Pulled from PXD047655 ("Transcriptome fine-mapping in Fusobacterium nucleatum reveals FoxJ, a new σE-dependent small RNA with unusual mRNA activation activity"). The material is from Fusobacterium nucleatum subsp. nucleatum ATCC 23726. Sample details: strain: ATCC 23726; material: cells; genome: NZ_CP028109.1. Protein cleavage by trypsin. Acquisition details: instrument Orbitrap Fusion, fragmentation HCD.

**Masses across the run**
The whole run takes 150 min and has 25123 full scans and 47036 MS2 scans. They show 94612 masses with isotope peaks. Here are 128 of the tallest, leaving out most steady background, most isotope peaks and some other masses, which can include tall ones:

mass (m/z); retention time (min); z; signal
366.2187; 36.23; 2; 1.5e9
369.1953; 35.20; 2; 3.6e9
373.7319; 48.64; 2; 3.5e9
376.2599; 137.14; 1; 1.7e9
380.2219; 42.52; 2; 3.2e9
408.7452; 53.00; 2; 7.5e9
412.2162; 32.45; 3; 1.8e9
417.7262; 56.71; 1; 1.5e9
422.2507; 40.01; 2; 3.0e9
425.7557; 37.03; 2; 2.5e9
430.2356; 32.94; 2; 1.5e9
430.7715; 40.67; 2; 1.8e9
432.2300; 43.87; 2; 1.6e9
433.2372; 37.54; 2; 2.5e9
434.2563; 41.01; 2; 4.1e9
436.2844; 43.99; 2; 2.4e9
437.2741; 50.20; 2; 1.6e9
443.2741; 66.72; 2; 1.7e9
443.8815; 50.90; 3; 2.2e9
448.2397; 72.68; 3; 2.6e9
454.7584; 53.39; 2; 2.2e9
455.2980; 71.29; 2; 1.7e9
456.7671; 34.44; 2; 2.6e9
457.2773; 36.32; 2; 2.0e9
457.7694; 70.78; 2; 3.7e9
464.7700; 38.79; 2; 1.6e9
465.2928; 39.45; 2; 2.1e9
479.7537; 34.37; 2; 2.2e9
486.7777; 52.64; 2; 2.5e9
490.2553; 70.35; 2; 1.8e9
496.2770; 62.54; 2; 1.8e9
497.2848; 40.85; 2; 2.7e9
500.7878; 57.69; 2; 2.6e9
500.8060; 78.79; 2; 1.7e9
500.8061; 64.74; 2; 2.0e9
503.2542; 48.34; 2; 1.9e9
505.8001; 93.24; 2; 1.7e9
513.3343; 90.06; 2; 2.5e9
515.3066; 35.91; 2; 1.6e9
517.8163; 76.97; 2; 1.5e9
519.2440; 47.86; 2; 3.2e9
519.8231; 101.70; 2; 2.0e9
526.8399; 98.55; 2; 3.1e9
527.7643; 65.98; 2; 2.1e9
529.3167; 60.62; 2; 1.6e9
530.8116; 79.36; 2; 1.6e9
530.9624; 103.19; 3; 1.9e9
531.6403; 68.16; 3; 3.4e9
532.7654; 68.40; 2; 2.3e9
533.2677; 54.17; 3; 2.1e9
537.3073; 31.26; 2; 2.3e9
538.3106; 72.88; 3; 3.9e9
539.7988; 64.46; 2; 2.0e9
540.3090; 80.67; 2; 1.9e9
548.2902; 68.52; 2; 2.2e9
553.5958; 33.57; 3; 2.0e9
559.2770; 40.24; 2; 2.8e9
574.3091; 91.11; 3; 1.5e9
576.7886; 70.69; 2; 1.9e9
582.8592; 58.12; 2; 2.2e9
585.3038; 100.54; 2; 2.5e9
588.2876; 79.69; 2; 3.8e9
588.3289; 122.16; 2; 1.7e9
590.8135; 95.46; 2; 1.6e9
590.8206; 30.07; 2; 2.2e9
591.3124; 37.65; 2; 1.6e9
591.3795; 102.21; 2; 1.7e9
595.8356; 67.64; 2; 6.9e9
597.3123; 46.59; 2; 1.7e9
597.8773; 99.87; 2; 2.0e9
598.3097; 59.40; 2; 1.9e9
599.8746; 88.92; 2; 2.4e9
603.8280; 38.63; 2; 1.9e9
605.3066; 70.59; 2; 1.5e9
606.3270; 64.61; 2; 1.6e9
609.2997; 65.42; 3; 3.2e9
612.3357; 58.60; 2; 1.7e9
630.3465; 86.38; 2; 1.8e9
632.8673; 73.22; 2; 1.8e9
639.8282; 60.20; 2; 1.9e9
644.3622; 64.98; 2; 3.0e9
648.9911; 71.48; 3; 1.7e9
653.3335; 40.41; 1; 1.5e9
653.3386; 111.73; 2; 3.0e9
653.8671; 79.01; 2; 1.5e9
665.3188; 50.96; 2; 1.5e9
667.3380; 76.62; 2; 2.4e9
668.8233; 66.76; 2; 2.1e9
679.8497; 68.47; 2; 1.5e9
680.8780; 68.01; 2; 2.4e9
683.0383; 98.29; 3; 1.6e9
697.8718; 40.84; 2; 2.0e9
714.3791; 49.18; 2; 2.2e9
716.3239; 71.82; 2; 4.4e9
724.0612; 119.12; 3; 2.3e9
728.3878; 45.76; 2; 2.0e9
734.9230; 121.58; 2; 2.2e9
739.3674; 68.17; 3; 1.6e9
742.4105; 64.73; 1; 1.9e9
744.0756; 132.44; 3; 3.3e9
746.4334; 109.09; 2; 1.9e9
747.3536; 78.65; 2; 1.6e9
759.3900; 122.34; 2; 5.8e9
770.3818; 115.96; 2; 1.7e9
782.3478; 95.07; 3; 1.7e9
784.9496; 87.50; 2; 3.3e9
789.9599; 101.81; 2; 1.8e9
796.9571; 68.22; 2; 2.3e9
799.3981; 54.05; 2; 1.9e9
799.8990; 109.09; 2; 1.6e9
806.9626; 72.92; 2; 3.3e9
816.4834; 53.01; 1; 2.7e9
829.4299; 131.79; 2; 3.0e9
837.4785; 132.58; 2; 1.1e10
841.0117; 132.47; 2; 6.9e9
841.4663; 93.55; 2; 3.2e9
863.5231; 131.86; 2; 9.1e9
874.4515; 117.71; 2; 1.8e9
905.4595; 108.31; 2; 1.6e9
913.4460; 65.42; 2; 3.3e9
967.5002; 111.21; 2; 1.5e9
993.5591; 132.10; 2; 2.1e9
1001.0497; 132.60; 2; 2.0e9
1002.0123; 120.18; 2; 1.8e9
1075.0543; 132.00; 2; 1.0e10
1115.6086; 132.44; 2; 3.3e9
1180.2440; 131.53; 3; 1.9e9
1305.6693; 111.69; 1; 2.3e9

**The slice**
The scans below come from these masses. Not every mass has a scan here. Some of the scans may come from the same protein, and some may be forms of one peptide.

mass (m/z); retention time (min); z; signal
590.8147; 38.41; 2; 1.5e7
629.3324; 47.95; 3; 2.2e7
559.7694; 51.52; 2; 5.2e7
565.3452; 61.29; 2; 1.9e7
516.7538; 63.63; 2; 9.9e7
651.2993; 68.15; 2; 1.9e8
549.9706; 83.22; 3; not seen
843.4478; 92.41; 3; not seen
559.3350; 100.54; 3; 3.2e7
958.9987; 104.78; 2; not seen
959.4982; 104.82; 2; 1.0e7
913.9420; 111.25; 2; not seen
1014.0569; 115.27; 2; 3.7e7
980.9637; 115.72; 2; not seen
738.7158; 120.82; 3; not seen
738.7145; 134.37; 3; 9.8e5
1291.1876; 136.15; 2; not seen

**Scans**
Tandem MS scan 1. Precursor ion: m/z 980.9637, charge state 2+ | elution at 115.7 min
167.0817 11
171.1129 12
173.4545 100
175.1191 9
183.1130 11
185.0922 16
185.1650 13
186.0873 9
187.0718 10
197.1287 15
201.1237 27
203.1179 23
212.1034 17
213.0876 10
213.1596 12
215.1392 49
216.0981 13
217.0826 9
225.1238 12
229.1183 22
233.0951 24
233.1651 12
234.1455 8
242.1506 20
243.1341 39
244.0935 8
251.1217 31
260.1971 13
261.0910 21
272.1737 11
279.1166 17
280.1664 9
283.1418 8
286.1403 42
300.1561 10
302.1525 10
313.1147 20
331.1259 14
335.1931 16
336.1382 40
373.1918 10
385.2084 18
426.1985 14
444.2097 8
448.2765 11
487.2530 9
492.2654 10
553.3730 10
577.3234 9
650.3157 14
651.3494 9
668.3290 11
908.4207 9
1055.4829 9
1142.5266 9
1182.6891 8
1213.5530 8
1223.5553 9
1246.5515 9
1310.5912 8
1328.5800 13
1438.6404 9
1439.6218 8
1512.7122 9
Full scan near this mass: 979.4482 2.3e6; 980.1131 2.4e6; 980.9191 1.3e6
Proposed peptide: FMGLAIDASFDTDEITSK [confident]
Protein: Flavodoxin (HMPREF0397_0570, D5RBI5)
Marked peaks:
m/z 234.1455: y2
m/z 251.1217: a2
m/z 279.1166: b2
m/z 335.1931: y3
m/z 336.1382: b3
m/z 448.2765: y4
m/z 577.3234: y5
m/z 908.4207: y8
m/z 1055.4829: y9
m/z 1142.5266: y10
m/z 1213.5530: y11
m/z 1310.5912: y12-H2O
m/z 1328.5800: y12
m/z 1512.7122: y14

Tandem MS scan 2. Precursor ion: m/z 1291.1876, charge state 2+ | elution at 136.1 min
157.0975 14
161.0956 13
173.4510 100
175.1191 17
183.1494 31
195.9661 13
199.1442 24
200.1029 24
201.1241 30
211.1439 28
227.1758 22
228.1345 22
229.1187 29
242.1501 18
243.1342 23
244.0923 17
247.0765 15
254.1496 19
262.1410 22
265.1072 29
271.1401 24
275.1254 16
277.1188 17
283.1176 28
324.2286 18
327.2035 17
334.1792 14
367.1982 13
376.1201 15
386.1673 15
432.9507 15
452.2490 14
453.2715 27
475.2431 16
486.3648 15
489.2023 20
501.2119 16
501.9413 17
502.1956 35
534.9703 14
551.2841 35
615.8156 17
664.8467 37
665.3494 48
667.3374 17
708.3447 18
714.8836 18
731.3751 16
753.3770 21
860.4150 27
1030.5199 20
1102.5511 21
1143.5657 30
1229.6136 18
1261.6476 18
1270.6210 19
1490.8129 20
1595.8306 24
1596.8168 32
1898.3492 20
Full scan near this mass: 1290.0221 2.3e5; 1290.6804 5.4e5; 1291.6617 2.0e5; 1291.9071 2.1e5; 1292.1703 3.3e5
Proposed peptide: unidentified

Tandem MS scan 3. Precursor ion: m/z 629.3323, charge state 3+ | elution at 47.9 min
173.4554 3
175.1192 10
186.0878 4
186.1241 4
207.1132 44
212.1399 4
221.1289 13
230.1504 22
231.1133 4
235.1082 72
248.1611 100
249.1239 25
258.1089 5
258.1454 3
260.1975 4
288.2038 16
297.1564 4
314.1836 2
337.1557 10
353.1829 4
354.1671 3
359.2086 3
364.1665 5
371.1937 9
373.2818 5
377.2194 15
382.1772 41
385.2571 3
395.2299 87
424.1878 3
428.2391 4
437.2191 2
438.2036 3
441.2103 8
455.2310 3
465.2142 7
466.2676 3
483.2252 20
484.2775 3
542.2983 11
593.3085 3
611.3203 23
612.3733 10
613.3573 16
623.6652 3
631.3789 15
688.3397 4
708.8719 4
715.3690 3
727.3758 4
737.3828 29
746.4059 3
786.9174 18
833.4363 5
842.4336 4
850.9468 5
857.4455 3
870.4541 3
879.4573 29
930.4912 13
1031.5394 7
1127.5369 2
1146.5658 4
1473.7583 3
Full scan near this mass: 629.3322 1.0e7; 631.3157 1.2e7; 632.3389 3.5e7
Proposed peptide: none found

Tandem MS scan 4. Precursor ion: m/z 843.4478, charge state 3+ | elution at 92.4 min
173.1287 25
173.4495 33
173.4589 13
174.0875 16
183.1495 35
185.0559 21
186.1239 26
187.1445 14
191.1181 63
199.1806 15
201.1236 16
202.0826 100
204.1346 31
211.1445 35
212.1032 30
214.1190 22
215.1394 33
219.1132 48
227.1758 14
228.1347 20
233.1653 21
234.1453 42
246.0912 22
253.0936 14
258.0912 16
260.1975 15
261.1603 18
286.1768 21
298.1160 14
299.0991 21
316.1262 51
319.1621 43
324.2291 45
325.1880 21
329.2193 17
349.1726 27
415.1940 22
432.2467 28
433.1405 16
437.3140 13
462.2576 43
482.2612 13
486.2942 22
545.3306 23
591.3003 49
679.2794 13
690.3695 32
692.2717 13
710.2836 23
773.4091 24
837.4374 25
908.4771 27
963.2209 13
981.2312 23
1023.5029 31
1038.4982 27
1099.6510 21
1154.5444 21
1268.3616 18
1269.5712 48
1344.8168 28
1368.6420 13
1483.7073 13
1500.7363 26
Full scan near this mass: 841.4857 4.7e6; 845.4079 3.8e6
Proposed peptide: AFMNPILLKPNSDNNSQVIIN[Deamidated]GK [probable]
Protein: Cobyric acid synthase (cobQ, D5RAB2)
Marked peaks:
m/z 186.1239: y2-H2O
m/z 191.1181: a2
m/z 204.1346: y2
m/z 219.1132: b2
m/z 319.1621: y3
m/z 432.2467: y4
m/z 545.3306: y5
m/z 837.4374: p-H2O³⁺
m/z 1483.7073: y14-NH3
m/z 1500.7363: y14

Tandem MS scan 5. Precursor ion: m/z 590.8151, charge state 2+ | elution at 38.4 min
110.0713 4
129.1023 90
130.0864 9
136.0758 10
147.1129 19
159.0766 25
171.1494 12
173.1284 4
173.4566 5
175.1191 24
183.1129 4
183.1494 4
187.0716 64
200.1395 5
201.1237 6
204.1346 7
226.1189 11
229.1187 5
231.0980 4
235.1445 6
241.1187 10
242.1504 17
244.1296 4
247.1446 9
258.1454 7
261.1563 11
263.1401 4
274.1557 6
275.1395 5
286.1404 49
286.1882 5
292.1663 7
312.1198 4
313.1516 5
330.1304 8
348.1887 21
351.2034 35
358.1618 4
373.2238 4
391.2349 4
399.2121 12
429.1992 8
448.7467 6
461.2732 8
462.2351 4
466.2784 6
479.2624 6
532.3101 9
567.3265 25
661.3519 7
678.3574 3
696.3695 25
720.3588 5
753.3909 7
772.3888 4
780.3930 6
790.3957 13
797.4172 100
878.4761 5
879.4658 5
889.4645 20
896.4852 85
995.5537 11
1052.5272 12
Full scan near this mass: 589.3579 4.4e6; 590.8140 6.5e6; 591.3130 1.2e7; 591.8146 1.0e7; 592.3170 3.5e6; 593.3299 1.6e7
Proposed peptide: KYVEEALSNK [confident]
Protein: Histidine ammonia-lyase 2 (hutH2, Q8RDU4)
Marked peaks:
m/z 129.1023: y1-H2O
m/z 130.0864: y1-NH3
m/z 136.0758: imm. Y
m/z 147.1129: y1
m/z 244.1296: y2-NH3
m/z 258.1454: y5-NH3²⁺
m/z 261.1563: y2
m/z 274.1557: b2-H2O
m/z 275.1395: b2-NH3
m/z 292.1663: b2
m/z 312.1198: int. EEA-H2O
m/z 330.1304: int. EEA
m/z 348.1887: y3
m/z 358.1618: int. VEE
m/z 373.2238: b3-H2O
m/z 391.2349: b3
m/z 429.1992: int. VEEA
m/z 461.2732: y4
m/z 532.3101: y5
m/z 661.3519: y6
m/z 720.3588: b6
m/z 772.3888: y7-H2O
m/z 790.3957: y7
m/z 889.4645: y8
m/z 1052.5272: y9
Another precursor seems to contribute: DAVVTETYKR (2+), giving y1 175.1191, b2 187.0716, b3 286.1404, y3 466.2784, y4 567.3265, y5 696.3695, y6 797.4172, y7 896.4852, y8 995.5537

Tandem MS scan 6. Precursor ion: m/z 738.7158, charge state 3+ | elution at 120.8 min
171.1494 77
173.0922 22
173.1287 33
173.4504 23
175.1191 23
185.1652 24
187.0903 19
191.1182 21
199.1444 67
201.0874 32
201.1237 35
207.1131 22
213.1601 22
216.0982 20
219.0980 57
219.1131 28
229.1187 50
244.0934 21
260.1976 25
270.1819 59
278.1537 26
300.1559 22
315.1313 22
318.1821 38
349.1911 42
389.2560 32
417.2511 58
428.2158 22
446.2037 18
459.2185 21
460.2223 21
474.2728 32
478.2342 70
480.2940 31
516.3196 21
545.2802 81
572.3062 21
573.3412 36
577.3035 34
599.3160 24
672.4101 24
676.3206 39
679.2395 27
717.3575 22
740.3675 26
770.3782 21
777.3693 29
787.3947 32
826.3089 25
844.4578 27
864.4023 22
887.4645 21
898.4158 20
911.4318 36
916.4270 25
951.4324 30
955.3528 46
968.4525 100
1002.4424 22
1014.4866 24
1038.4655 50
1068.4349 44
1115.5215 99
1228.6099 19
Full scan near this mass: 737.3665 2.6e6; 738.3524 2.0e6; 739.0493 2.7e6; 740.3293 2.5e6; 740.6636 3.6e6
Proposed peptide: VVAFVGVGDAAIFGGNYVEAMK [confident]
Protein: Flavodoxin (HMPREF0397_0570, D5RBI5)
Marked peaks:
m/z 171.1494: a2
m/z 199.1444: b2
m/z 244.0934: int. GDA
m/z 270.1819: b3
m/z 278.1537: y2
m/z 300.1559: int. VEA
m/z 315.1313: int. GDAA
m/z 318.1821: int. VAF
m/z 349.1911: y3
m/z 389.2560: a4
m/z 417.2511: b4
m/z 460.2223: y4-H2O
m/z 478.2342: y4
m/z 516.3196: b5
m/z 573.3412: b6
m/z 577.3035: y5
m/z 672.4101: b7
m/z 740.3675: y6
m/z 844.4578: b9
m/z 911.4318: y8
m/z 951.4324: y9-NH3
m/z 968.4525: y9
m/z 1115.5215: y10
m/z 1228.6099: y11

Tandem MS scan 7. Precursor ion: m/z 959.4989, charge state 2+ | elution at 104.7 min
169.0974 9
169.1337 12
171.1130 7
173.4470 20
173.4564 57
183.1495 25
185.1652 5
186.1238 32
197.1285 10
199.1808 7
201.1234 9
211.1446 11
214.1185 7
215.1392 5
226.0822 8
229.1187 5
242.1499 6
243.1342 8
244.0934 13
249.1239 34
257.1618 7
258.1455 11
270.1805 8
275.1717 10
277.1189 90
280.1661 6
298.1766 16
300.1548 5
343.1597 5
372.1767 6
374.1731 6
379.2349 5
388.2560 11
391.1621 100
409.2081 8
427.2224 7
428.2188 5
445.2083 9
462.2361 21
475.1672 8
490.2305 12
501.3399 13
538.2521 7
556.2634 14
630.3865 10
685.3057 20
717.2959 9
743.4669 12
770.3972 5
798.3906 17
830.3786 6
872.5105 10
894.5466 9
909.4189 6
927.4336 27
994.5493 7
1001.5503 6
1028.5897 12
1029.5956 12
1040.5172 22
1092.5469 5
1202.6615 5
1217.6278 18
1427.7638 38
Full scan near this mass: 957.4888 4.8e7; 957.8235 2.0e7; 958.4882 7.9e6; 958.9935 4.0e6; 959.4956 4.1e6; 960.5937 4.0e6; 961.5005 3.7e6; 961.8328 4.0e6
Proposed peptide: FENVPISEEELELLQK via the M+1 peak [confident]
Protein: Histidine ammonia-lyase 2 (hutH2, Q8RDU4)
Marked peaks:
m/z 249.1239: a2
m/z 257.1618: y2-H2O
m/z 258.1455: y2-NH3
m/z 275.1717: y2
m/z 277.1189: b2
m/z 280.1661: int. PIS-H2O
m/z 298.1766: int. PIS
m/z 343.1597: int. ENV
m/z 372.1767: int. EEL
m/z 388.2560: y3
m/z 391.1621: b3
m/z 427.2224: int. PISE
m/z 462.2361: a4
m/z 475.1672: int. SEEE
m/z 490.2305: b4
m/z 501.3399: y4
m/z 556.2634: int. PISEE
m/z 630.3865: y5
m/z 685.3057: int. PISEEE
m/z 743.4669: y6
m/z 872.5105: y7
m/z 1001.5503: y8
m/z 1217.6278: y10
m/z 1427.7638: y12

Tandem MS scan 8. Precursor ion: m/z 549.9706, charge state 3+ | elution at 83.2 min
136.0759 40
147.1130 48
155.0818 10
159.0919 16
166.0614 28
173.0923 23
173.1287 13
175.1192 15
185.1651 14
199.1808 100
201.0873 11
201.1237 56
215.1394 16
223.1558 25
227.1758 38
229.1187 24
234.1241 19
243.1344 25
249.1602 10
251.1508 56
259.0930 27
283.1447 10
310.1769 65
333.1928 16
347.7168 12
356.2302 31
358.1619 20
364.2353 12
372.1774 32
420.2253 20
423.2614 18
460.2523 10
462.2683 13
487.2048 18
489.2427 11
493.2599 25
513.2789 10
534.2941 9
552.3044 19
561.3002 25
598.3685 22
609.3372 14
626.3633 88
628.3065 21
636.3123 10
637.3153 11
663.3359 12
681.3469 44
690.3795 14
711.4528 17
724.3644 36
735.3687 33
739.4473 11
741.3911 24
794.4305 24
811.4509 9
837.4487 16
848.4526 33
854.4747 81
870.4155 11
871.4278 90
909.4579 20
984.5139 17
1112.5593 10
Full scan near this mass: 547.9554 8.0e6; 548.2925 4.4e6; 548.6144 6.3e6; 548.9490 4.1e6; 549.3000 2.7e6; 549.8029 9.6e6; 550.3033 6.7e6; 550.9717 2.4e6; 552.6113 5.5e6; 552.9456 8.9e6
Proposed peptide: LLRENLDIEEIYK [confident]
Protein: Cobyric acid synthase (cobQ, D5RAB2)
Marked peaks:
m/z 136.0759: imm. Y
m/z 147.1130: y1
m/z 199.1808: a2
m/z 227.1758: b2
m/z 310.1769: y2
m/z 358.1619: int. DIE
m/z 372.1774: int. IEE
m/z 423.2614: y3
m/z 487.2048: int. DIEE
m/z 513.2789: int. LREN
m/z 534.2941: y4-H2O
m/z 552.3044: y4
m/z 598.3685: a5
m/z 609.3372: b5-NH3
m/z 626.3633: b5
m/z 663.3359: y5-H2O
m/z 681.3469: y5
m/z 711.4528: a6
m/z 739.4473: b6
m/z 794.4305: y6
m/z 837.4487: b7-NH3
m/z 854.4747: b7
m/z 909.4579: y7

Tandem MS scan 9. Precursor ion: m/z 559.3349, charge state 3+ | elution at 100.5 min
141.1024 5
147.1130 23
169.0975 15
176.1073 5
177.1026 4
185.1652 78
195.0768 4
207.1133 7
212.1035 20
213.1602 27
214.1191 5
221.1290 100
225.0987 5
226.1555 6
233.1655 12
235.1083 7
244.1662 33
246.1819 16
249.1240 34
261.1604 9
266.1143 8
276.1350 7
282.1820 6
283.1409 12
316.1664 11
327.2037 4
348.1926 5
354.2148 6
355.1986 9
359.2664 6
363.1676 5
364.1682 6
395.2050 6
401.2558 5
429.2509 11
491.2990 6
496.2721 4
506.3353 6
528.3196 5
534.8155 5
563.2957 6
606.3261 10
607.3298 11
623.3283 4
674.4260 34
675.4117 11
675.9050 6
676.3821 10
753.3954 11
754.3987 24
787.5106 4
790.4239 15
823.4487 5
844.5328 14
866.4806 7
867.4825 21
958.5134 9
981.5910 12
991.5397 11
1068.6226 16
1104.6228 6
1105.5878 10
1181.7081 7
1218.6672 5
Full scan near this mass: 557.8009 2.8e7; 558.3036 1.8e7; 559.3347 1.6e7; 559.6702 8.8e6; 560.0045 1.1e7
Proposed peptide: LVNPALSHGLPAFLVK [confident]
Protein: Histidine ammonia-lyase 2 (hutH2, Q8RDU4)
Marked peaks:
m/z 147.1130: y1
m/z 185.1652: a2
m/z 213.1602: b2
m/z 246.1819: y2
m/z 282.1820: int. PAL
m/z 283.1409: int. NPA
m/z 316.1664: int. PAF
m/z 327.2037: b3
m/z 359.2664: y3
m/z 395.2050: int. LSHG
m/z 429.2509: int. LPAF
m/z 491.2990: y9²⁺
m/z 506.3353: y4
m/z 528.3196: int. PAFLV
m/z 534.8155: y10²⁺
m/z 563.2957: int. PALSHG
m/z 674.4260: y6
m/z 787.5106: y7
m/z 844.5328: y8
m/z 981.5910: y9
m/z 1068.6226: y10
m/z 1181.7081: y11

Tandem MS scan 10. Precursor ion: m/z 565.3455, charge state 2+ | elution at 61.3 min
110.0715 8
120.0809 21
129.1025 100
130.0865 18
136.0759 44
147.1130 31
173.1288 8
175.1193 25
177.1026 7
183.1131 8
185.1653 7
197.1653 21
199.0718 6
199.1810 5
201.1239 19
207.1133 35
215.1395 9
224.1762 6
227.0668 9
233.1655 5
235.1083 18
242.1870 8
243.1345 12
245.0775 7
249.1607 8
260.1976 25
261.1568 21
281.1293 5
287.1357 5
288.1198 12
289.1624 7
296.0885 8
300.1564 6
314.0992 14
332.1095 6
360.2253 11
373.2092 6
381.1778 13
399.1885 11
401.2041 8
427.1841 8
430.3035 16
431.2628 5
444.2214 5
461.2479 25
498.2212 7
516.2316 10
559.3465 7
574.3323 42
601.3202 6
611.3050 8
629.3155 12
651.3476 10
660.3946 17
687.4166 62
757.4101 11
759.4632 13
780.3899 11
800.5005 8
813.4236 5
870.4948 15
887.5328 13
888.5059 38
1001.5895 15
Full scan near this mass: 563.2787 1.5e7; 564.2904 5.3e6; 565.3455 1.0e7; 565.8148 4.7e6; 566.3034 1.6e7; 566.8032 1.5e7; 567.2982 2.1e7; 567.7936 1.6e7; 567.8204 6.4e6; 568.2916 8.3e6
Proposed peptide: KIEVTEGILK [confident]
Protein: Cobyric acid synthase (cobQ, D5RAB2)
Marked peaks:
m/z 129.1025: y1-H2O
m/z 130.0865: y1-NH3
m/z 147.1130: y1
m/z 224.1762: b2-H2O
m/z 242.1870: b2
m/z 260.1976: y2
m/z 288.1198: int. TEG
m/z 300.1564: int. EGI
m/z 401.2041: int. TEGI
m/z 430.3035: y4
m/z 559.3465: y5
m/z 660.3946: y6
m/z 757.4101: b7
m/z 759.4632: y7
m/z 870.4948: b8
m/z 888.5059: y8
m/z 1001.5895: y9

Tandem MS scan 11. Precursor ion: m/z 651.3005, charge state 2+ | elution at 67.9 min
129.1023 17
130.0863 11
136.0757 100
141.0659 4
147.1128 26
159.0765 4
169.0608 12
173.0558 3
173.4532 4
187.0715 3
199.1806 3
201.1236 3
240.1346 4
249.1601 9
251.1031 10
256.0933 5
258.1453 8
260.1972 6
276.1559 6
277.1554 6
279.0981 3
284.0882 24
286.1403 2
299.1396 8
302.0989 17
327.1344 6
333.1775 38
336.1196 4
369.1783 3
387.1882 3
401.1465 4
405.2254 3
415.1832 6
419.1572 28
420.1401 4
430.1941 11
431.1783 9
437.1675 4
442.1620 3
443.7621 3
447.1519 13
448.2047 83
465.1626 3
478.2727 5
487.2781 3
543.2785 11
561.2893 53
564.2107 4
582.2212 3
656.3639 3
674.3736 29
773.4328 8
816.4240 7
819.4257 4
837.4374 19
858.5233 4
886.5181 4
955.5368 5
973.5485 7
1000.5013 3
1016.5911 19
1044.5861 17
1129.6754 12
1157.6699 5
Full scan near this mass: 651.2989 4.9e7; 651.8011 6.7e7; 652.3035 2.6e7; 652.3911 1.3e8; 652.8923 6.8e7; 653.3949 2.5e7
Proposed peptide: not identified

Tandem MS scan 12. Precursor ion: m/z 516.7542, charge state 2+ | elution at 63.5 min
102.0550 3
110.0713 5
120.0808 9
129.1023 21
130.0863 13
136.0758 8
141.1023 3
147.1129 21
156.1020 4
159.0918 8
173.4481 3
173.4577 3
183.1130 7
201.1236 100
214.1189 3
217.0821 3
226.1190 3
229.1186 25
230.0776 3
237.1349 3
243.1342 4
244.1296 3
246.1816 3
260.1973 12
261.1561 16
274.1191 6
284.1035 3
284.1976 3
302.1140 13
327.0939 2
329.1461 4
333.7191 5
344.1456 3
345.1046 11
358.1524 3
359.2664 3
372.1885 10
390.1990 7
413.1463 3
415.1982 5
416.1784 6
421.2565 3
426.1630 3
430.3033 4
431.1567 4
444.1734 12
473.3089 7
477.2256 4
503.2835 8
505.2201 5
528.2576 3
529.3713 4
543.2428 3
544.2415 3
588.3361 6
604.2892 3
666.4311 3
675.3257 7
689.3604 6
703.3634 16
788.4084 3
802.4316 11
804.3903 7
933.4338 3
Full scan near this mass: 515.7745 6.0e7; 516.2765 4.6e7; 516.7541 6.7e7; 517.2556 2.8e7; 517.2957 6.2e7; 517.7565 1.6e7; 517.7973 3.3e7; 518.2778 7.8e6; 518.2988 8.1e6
Proposed peptide: VEDWLENK [likely]; or VEDWIENK [unlikely]
These differ only by I and L, which have the same mass.
Protein: Flavodoxin (HMPREF0397_0570, D5RBI5)
Marked peaks (first sequence):
m/z 102.0550: imm. E
m/z 129.1023: y1-H2O
m/z 130.0863: y1-NH3
m/z 147.1129: y1
m/z 159.0918: imm. W
m/z 201.1236: a2
m/z 229.1186: b2
m/z 243.1342: int. LE
m/z 244.1296: y2-NH3
m/z 261.1561: y2
m/z 274.1191: int. DW-CO
m/z 302.1140: int. DW
m/z 344.1456: b3
m/z 372.1885: y3-H2O
m/z 390.1990: y3
m/z 413.1463: int. EDW-H2O
m/z 415.1982: int. DWL
m/z 431.1567: int. EDW
m/z 503.2835: y4
m/z 544.2415: int. EDWL
m/z 689.3604: y5
m/z 804.3903: y6
m/z 933.4338: y7
Another precursor seems to contribute: FGYHVALVK (2+), giving y2 246.1816, y3 359.2664, y4 430.3033, b4 505.2201, y5 529.3713, b5 604.2892, y6 666.4311, b6 675.3257, b7 788.4084

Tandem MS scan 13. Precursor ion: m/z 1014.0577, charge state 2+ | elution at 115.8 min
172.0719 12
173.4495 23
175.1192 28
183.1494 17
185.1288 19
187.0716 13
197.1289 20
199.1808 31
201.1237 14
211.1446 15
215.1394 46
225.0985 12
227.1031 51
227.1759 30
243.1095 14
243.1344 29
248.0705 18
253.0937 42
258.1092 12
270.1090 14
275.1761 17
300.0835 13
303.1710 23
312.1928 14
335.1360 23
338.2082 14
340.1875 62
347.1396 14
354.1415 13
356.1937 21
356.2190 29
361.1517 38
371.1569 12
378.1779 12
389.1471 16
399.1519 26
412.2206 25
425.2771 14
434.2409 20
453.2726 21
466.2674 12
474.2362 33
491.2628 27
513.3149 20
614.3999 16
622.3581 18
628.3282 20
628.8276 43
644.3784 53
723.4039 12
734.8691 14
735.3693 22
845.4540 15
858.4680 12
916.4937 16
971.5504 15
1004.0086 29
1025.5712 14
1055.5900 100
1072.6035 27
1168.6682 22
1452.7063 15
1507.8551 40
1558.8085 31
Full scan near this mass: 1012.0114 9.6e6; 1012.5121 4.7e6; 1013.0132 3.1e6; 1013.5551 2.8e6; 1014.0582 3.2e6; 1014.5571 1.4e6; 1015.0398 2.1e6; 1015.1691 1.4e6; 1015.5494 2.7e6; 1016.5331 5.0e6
Proposed peptide: LANGYPEIIPLSNPITWK via the M+1 peak [probable]
Protein: DUF4198 domain-containing protein (HMPREF0397_1623, D5REI8)
Marked peaks:
m/z 185.1288: b2
m/z 356.1937: b4
m/z 434.2409: y3
m/z 644.3784: y5
m/z 845.4540: y7
m/z 1055.5900: y9
m/z 1168.6682: y10
m/z 1507.8551: y13

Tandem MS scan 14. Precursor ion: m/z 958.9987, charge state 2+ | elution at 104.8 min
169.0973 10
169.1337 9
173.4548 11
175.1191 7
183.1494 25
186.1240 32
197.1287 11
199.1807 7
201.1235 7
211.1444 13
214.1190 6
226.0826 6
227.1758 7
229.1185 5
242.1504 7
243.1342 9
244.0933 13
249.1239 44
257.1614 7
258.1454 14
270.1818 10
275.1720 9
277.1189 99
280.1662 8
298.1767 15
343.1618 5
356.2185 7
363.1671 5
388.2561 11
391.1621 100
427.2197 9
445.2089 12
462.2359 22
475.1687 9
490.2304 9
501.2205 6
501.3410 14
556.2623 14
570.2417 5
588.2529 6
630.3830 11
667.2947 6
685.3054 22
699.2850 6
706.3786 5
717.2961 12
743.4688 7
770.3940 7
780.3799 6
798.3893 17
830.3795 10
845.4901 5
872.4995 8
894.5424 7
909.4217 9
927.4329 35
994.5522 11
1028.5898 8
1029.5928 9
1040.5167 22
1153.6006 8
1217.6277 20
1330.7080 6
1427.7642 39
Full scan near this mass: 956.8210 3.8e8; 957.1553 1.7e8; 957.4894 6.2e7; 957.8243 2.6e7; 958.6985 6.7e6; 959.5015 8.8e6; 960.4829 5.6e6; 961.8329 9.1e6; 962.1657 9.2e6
Proposed peptide: FENVPISEEELELLQK [confident]
Protein: Histidine ammonia-lyase 2 (hutH2, Q8RDU4)
Marked peaks:
m/z 169.1337: int. VP-CO
m/z 183.1494: int. PI-CO
m/z 186.1240: int. NV-CO
m/z 197.1287: int. VP
m/z 199.1807: int. LL-CO
m/z 201.1235: int. IS
m/z 211.1444: int. PI
m/z 214.1190: int. NV
m/z 226.0826: int. EN-H2O
m/z 227.1758: int. LL
m/z 242.1504: int. LQ
m/z 243.1342: int. EL
m/z 244.0933: int. EN
m/z 249.1239: a2
m/z 257.1614: y2-H2O
m/z 258.1454: y2-NH3
m/z 275.1720: y2
m/z 277.1189: b2
m/z 280.1662: int. PIS-H2O
m/z 298.1767: int. PIS
m/z 343.1618: int. ENV
m/z 356.2185: int. LEL
m/z 363.1671: a3
m/z 388.2561: y3
m/z 391.1621: b3
m/z 427.2197: int. PISE
m/z 462.2359: a4
m/z 475.1687: int. SEEE
m/z 490.2304: b4
m/z 501.2205: int. EEEL
m/z 501.3410: y4
m/z 556.2623: int. PISEE
m/z 630.3830: y5
m/z 685.3054: int. PISEEE
m/z 743.4688: y6
m/z 1217.6277: y10
m/z 1330.7080: y11
m/z 1427.7642: y12

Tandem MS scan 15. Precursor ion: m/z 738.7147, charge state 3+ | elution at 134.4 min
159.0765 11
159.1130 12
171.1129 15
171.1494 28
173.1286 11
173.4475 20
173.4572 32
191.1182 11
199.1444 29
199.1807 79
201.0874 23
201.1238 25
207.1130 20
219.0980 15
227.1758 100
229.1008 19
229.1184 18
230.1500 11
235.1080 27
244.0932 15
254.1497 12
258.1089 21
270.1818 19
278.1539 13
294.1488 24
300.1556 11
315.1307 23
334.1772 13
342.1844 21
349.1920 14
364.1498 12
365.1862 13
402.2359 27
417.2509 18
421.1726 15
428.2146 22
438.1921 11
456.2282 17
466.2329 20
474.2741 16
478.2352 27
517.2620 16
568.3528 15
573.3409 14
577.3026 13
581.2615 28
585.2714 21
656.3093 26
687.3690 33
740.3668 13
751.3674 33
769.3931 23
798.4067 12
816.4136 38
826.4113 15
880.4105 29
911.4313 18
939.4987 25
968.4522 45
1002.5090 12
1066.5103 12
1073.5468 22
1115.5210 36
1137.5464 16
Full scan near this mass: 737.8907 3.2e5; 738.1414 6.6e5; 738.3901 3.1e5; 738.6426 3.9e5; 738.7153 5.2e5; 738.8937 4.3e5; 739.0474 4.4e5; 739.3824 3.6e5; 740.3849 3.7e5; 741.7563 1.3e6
The same precursor as scan 6, but 14 min later. Recurring here: scan 6's y2, y3, y4, y5, y6, y8, y9 and y10.
Proposed peptide: VVAFVGVGDAAIFGGNYVEAMK [confident]
Protein: Flavodoxin (HMPREF0397_0570, D5RBI5)
Marked peaks:
m/z 171.1494: a2
m/z 199.1444: b2
m/z 244.0932: int. GDA
m/z 258.1089: int. DAA
m/z 270.1818: b3
m/z 278.1539: y2
m/z 300.1556: int. VEA
m/z 315.1307: int. GDAA
m/z 349.1920: y3
m/z 417.2509: b4
m/z 478.2352: y4
m/z 573.3409: b6
m/z 577.3026: y5
m/z 740.3668: y6
m/z 911.4313: y8
m/z 968.4522: y9
m/z 1115.5210: y10
Another precursor seems to contribute: ILIPMINEAIGIYAEGIASVEGIDTAM[Oxidation]K (4+), giving b2 227.1758, y2 294.1488, y3 365.1862, y4 466.2329, b5 568.3528, y5 581.2615, y7 751.3674, y8 880.4105, y10 1066.5103, y11 1137.5464

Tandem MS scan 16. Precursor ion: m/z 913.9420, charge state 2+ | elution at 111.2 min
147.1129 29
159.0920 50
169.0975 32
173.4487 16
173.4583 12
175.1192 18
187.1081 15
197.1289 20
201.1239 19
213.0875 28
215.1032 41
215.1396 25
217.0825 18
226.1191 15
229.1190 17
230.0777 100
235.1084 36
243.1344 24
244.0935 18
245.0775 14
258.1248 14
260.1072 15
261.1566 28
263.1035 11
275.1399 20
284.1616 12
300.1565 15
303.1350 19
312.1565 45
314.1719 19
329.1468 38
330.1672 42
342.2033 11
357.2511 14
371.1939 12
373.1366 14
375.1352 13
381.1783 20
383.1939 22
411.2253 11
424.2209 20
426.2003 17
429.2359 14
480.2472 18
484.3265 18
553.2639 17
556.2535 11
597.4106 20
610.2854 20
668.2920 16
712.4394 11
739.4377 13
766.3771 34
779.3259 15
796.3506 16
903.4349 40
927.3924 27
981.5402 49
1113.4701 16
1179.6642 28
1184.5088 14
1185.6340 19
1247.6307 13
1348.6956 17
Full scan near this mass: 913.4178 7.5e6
Proposed peptide: DNVFATYIHGVFDNSK [probable]
Protein: Cobyric acid synthase (cobQ, D5RAB2)
Marked peaks:
m/z 147.1129: y1
m/z 230.0777: b2
m/z 329.1468: b3
m/z 610.2854: y5
m/z 766.3771: y7
m/z 903.4349: y8

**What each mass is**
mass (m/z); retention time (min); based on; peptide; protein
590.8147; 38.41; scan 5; KYVEEALSNK; hutH2
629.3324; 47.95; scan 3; no label; -
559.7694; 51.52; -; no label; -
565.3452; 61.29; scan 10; KIEVTEGILK; cobQ
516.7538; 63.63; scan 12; VEDWLENK (I or L uncertain); Flavodoxin (D5RBI5)
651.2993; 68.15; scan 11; no label; -
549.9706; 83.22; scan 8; LLRENLDIEEIYK; cobQ
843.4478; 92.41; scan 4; AFMNPILLKPNSDNNSQVIIN[Deamidated]GK; cobQ
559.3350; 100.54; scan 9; LVNPALSHGLPAFLVK; hutH2
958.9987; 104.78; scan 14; FENVPISEEELELLQK; hutH2
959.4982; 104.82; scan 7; FENVPISEEELELLQK via the M+1 peak; hutH2
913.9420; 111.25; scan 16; DNVFATYIHGVFDNSK; cobQ
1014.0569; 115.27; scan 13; LANGYPEIIPLSNPITWK via the M+1 peak; DUF4198 domain-containing protein (D5REI8)
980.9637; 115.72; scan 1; FMGLAIDASFDTDEITSK; Flavodoxin (D5RBI5)
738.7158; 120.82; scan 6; VVAFVGVGDAAIFGGNYVEAMK; Flavodoxin (D5RBI5)
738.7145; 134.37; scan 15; VVAFVGVGDAAIFGGNYVEAMK; Flavodoxin (D5RBI5)
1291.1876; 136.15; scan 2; no label; -

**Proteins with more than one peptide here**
- Scans 1, 6, 12 and 15: 3 peptides of Flavodoxin (HMPREF0397_0570, D5RBI5). These scans cover residues 79-100 and 136-161 of its 167 residues.
- Scans 4, 8, 10 and 16: 4 peptides of Cobyric acid synthase (cobQ, D5RAB2). These scans cover residues 74-96, 387-396, 423-438 and 476-488 of its 491 residues.
- Scans 5, 7, 9 and 14: 3 peptides of Histidine ammonia-lyase 2 (hutH2, Q8RDU4). These scans cover residues 42-51, 64-79 and 360-375 of its 511 residues.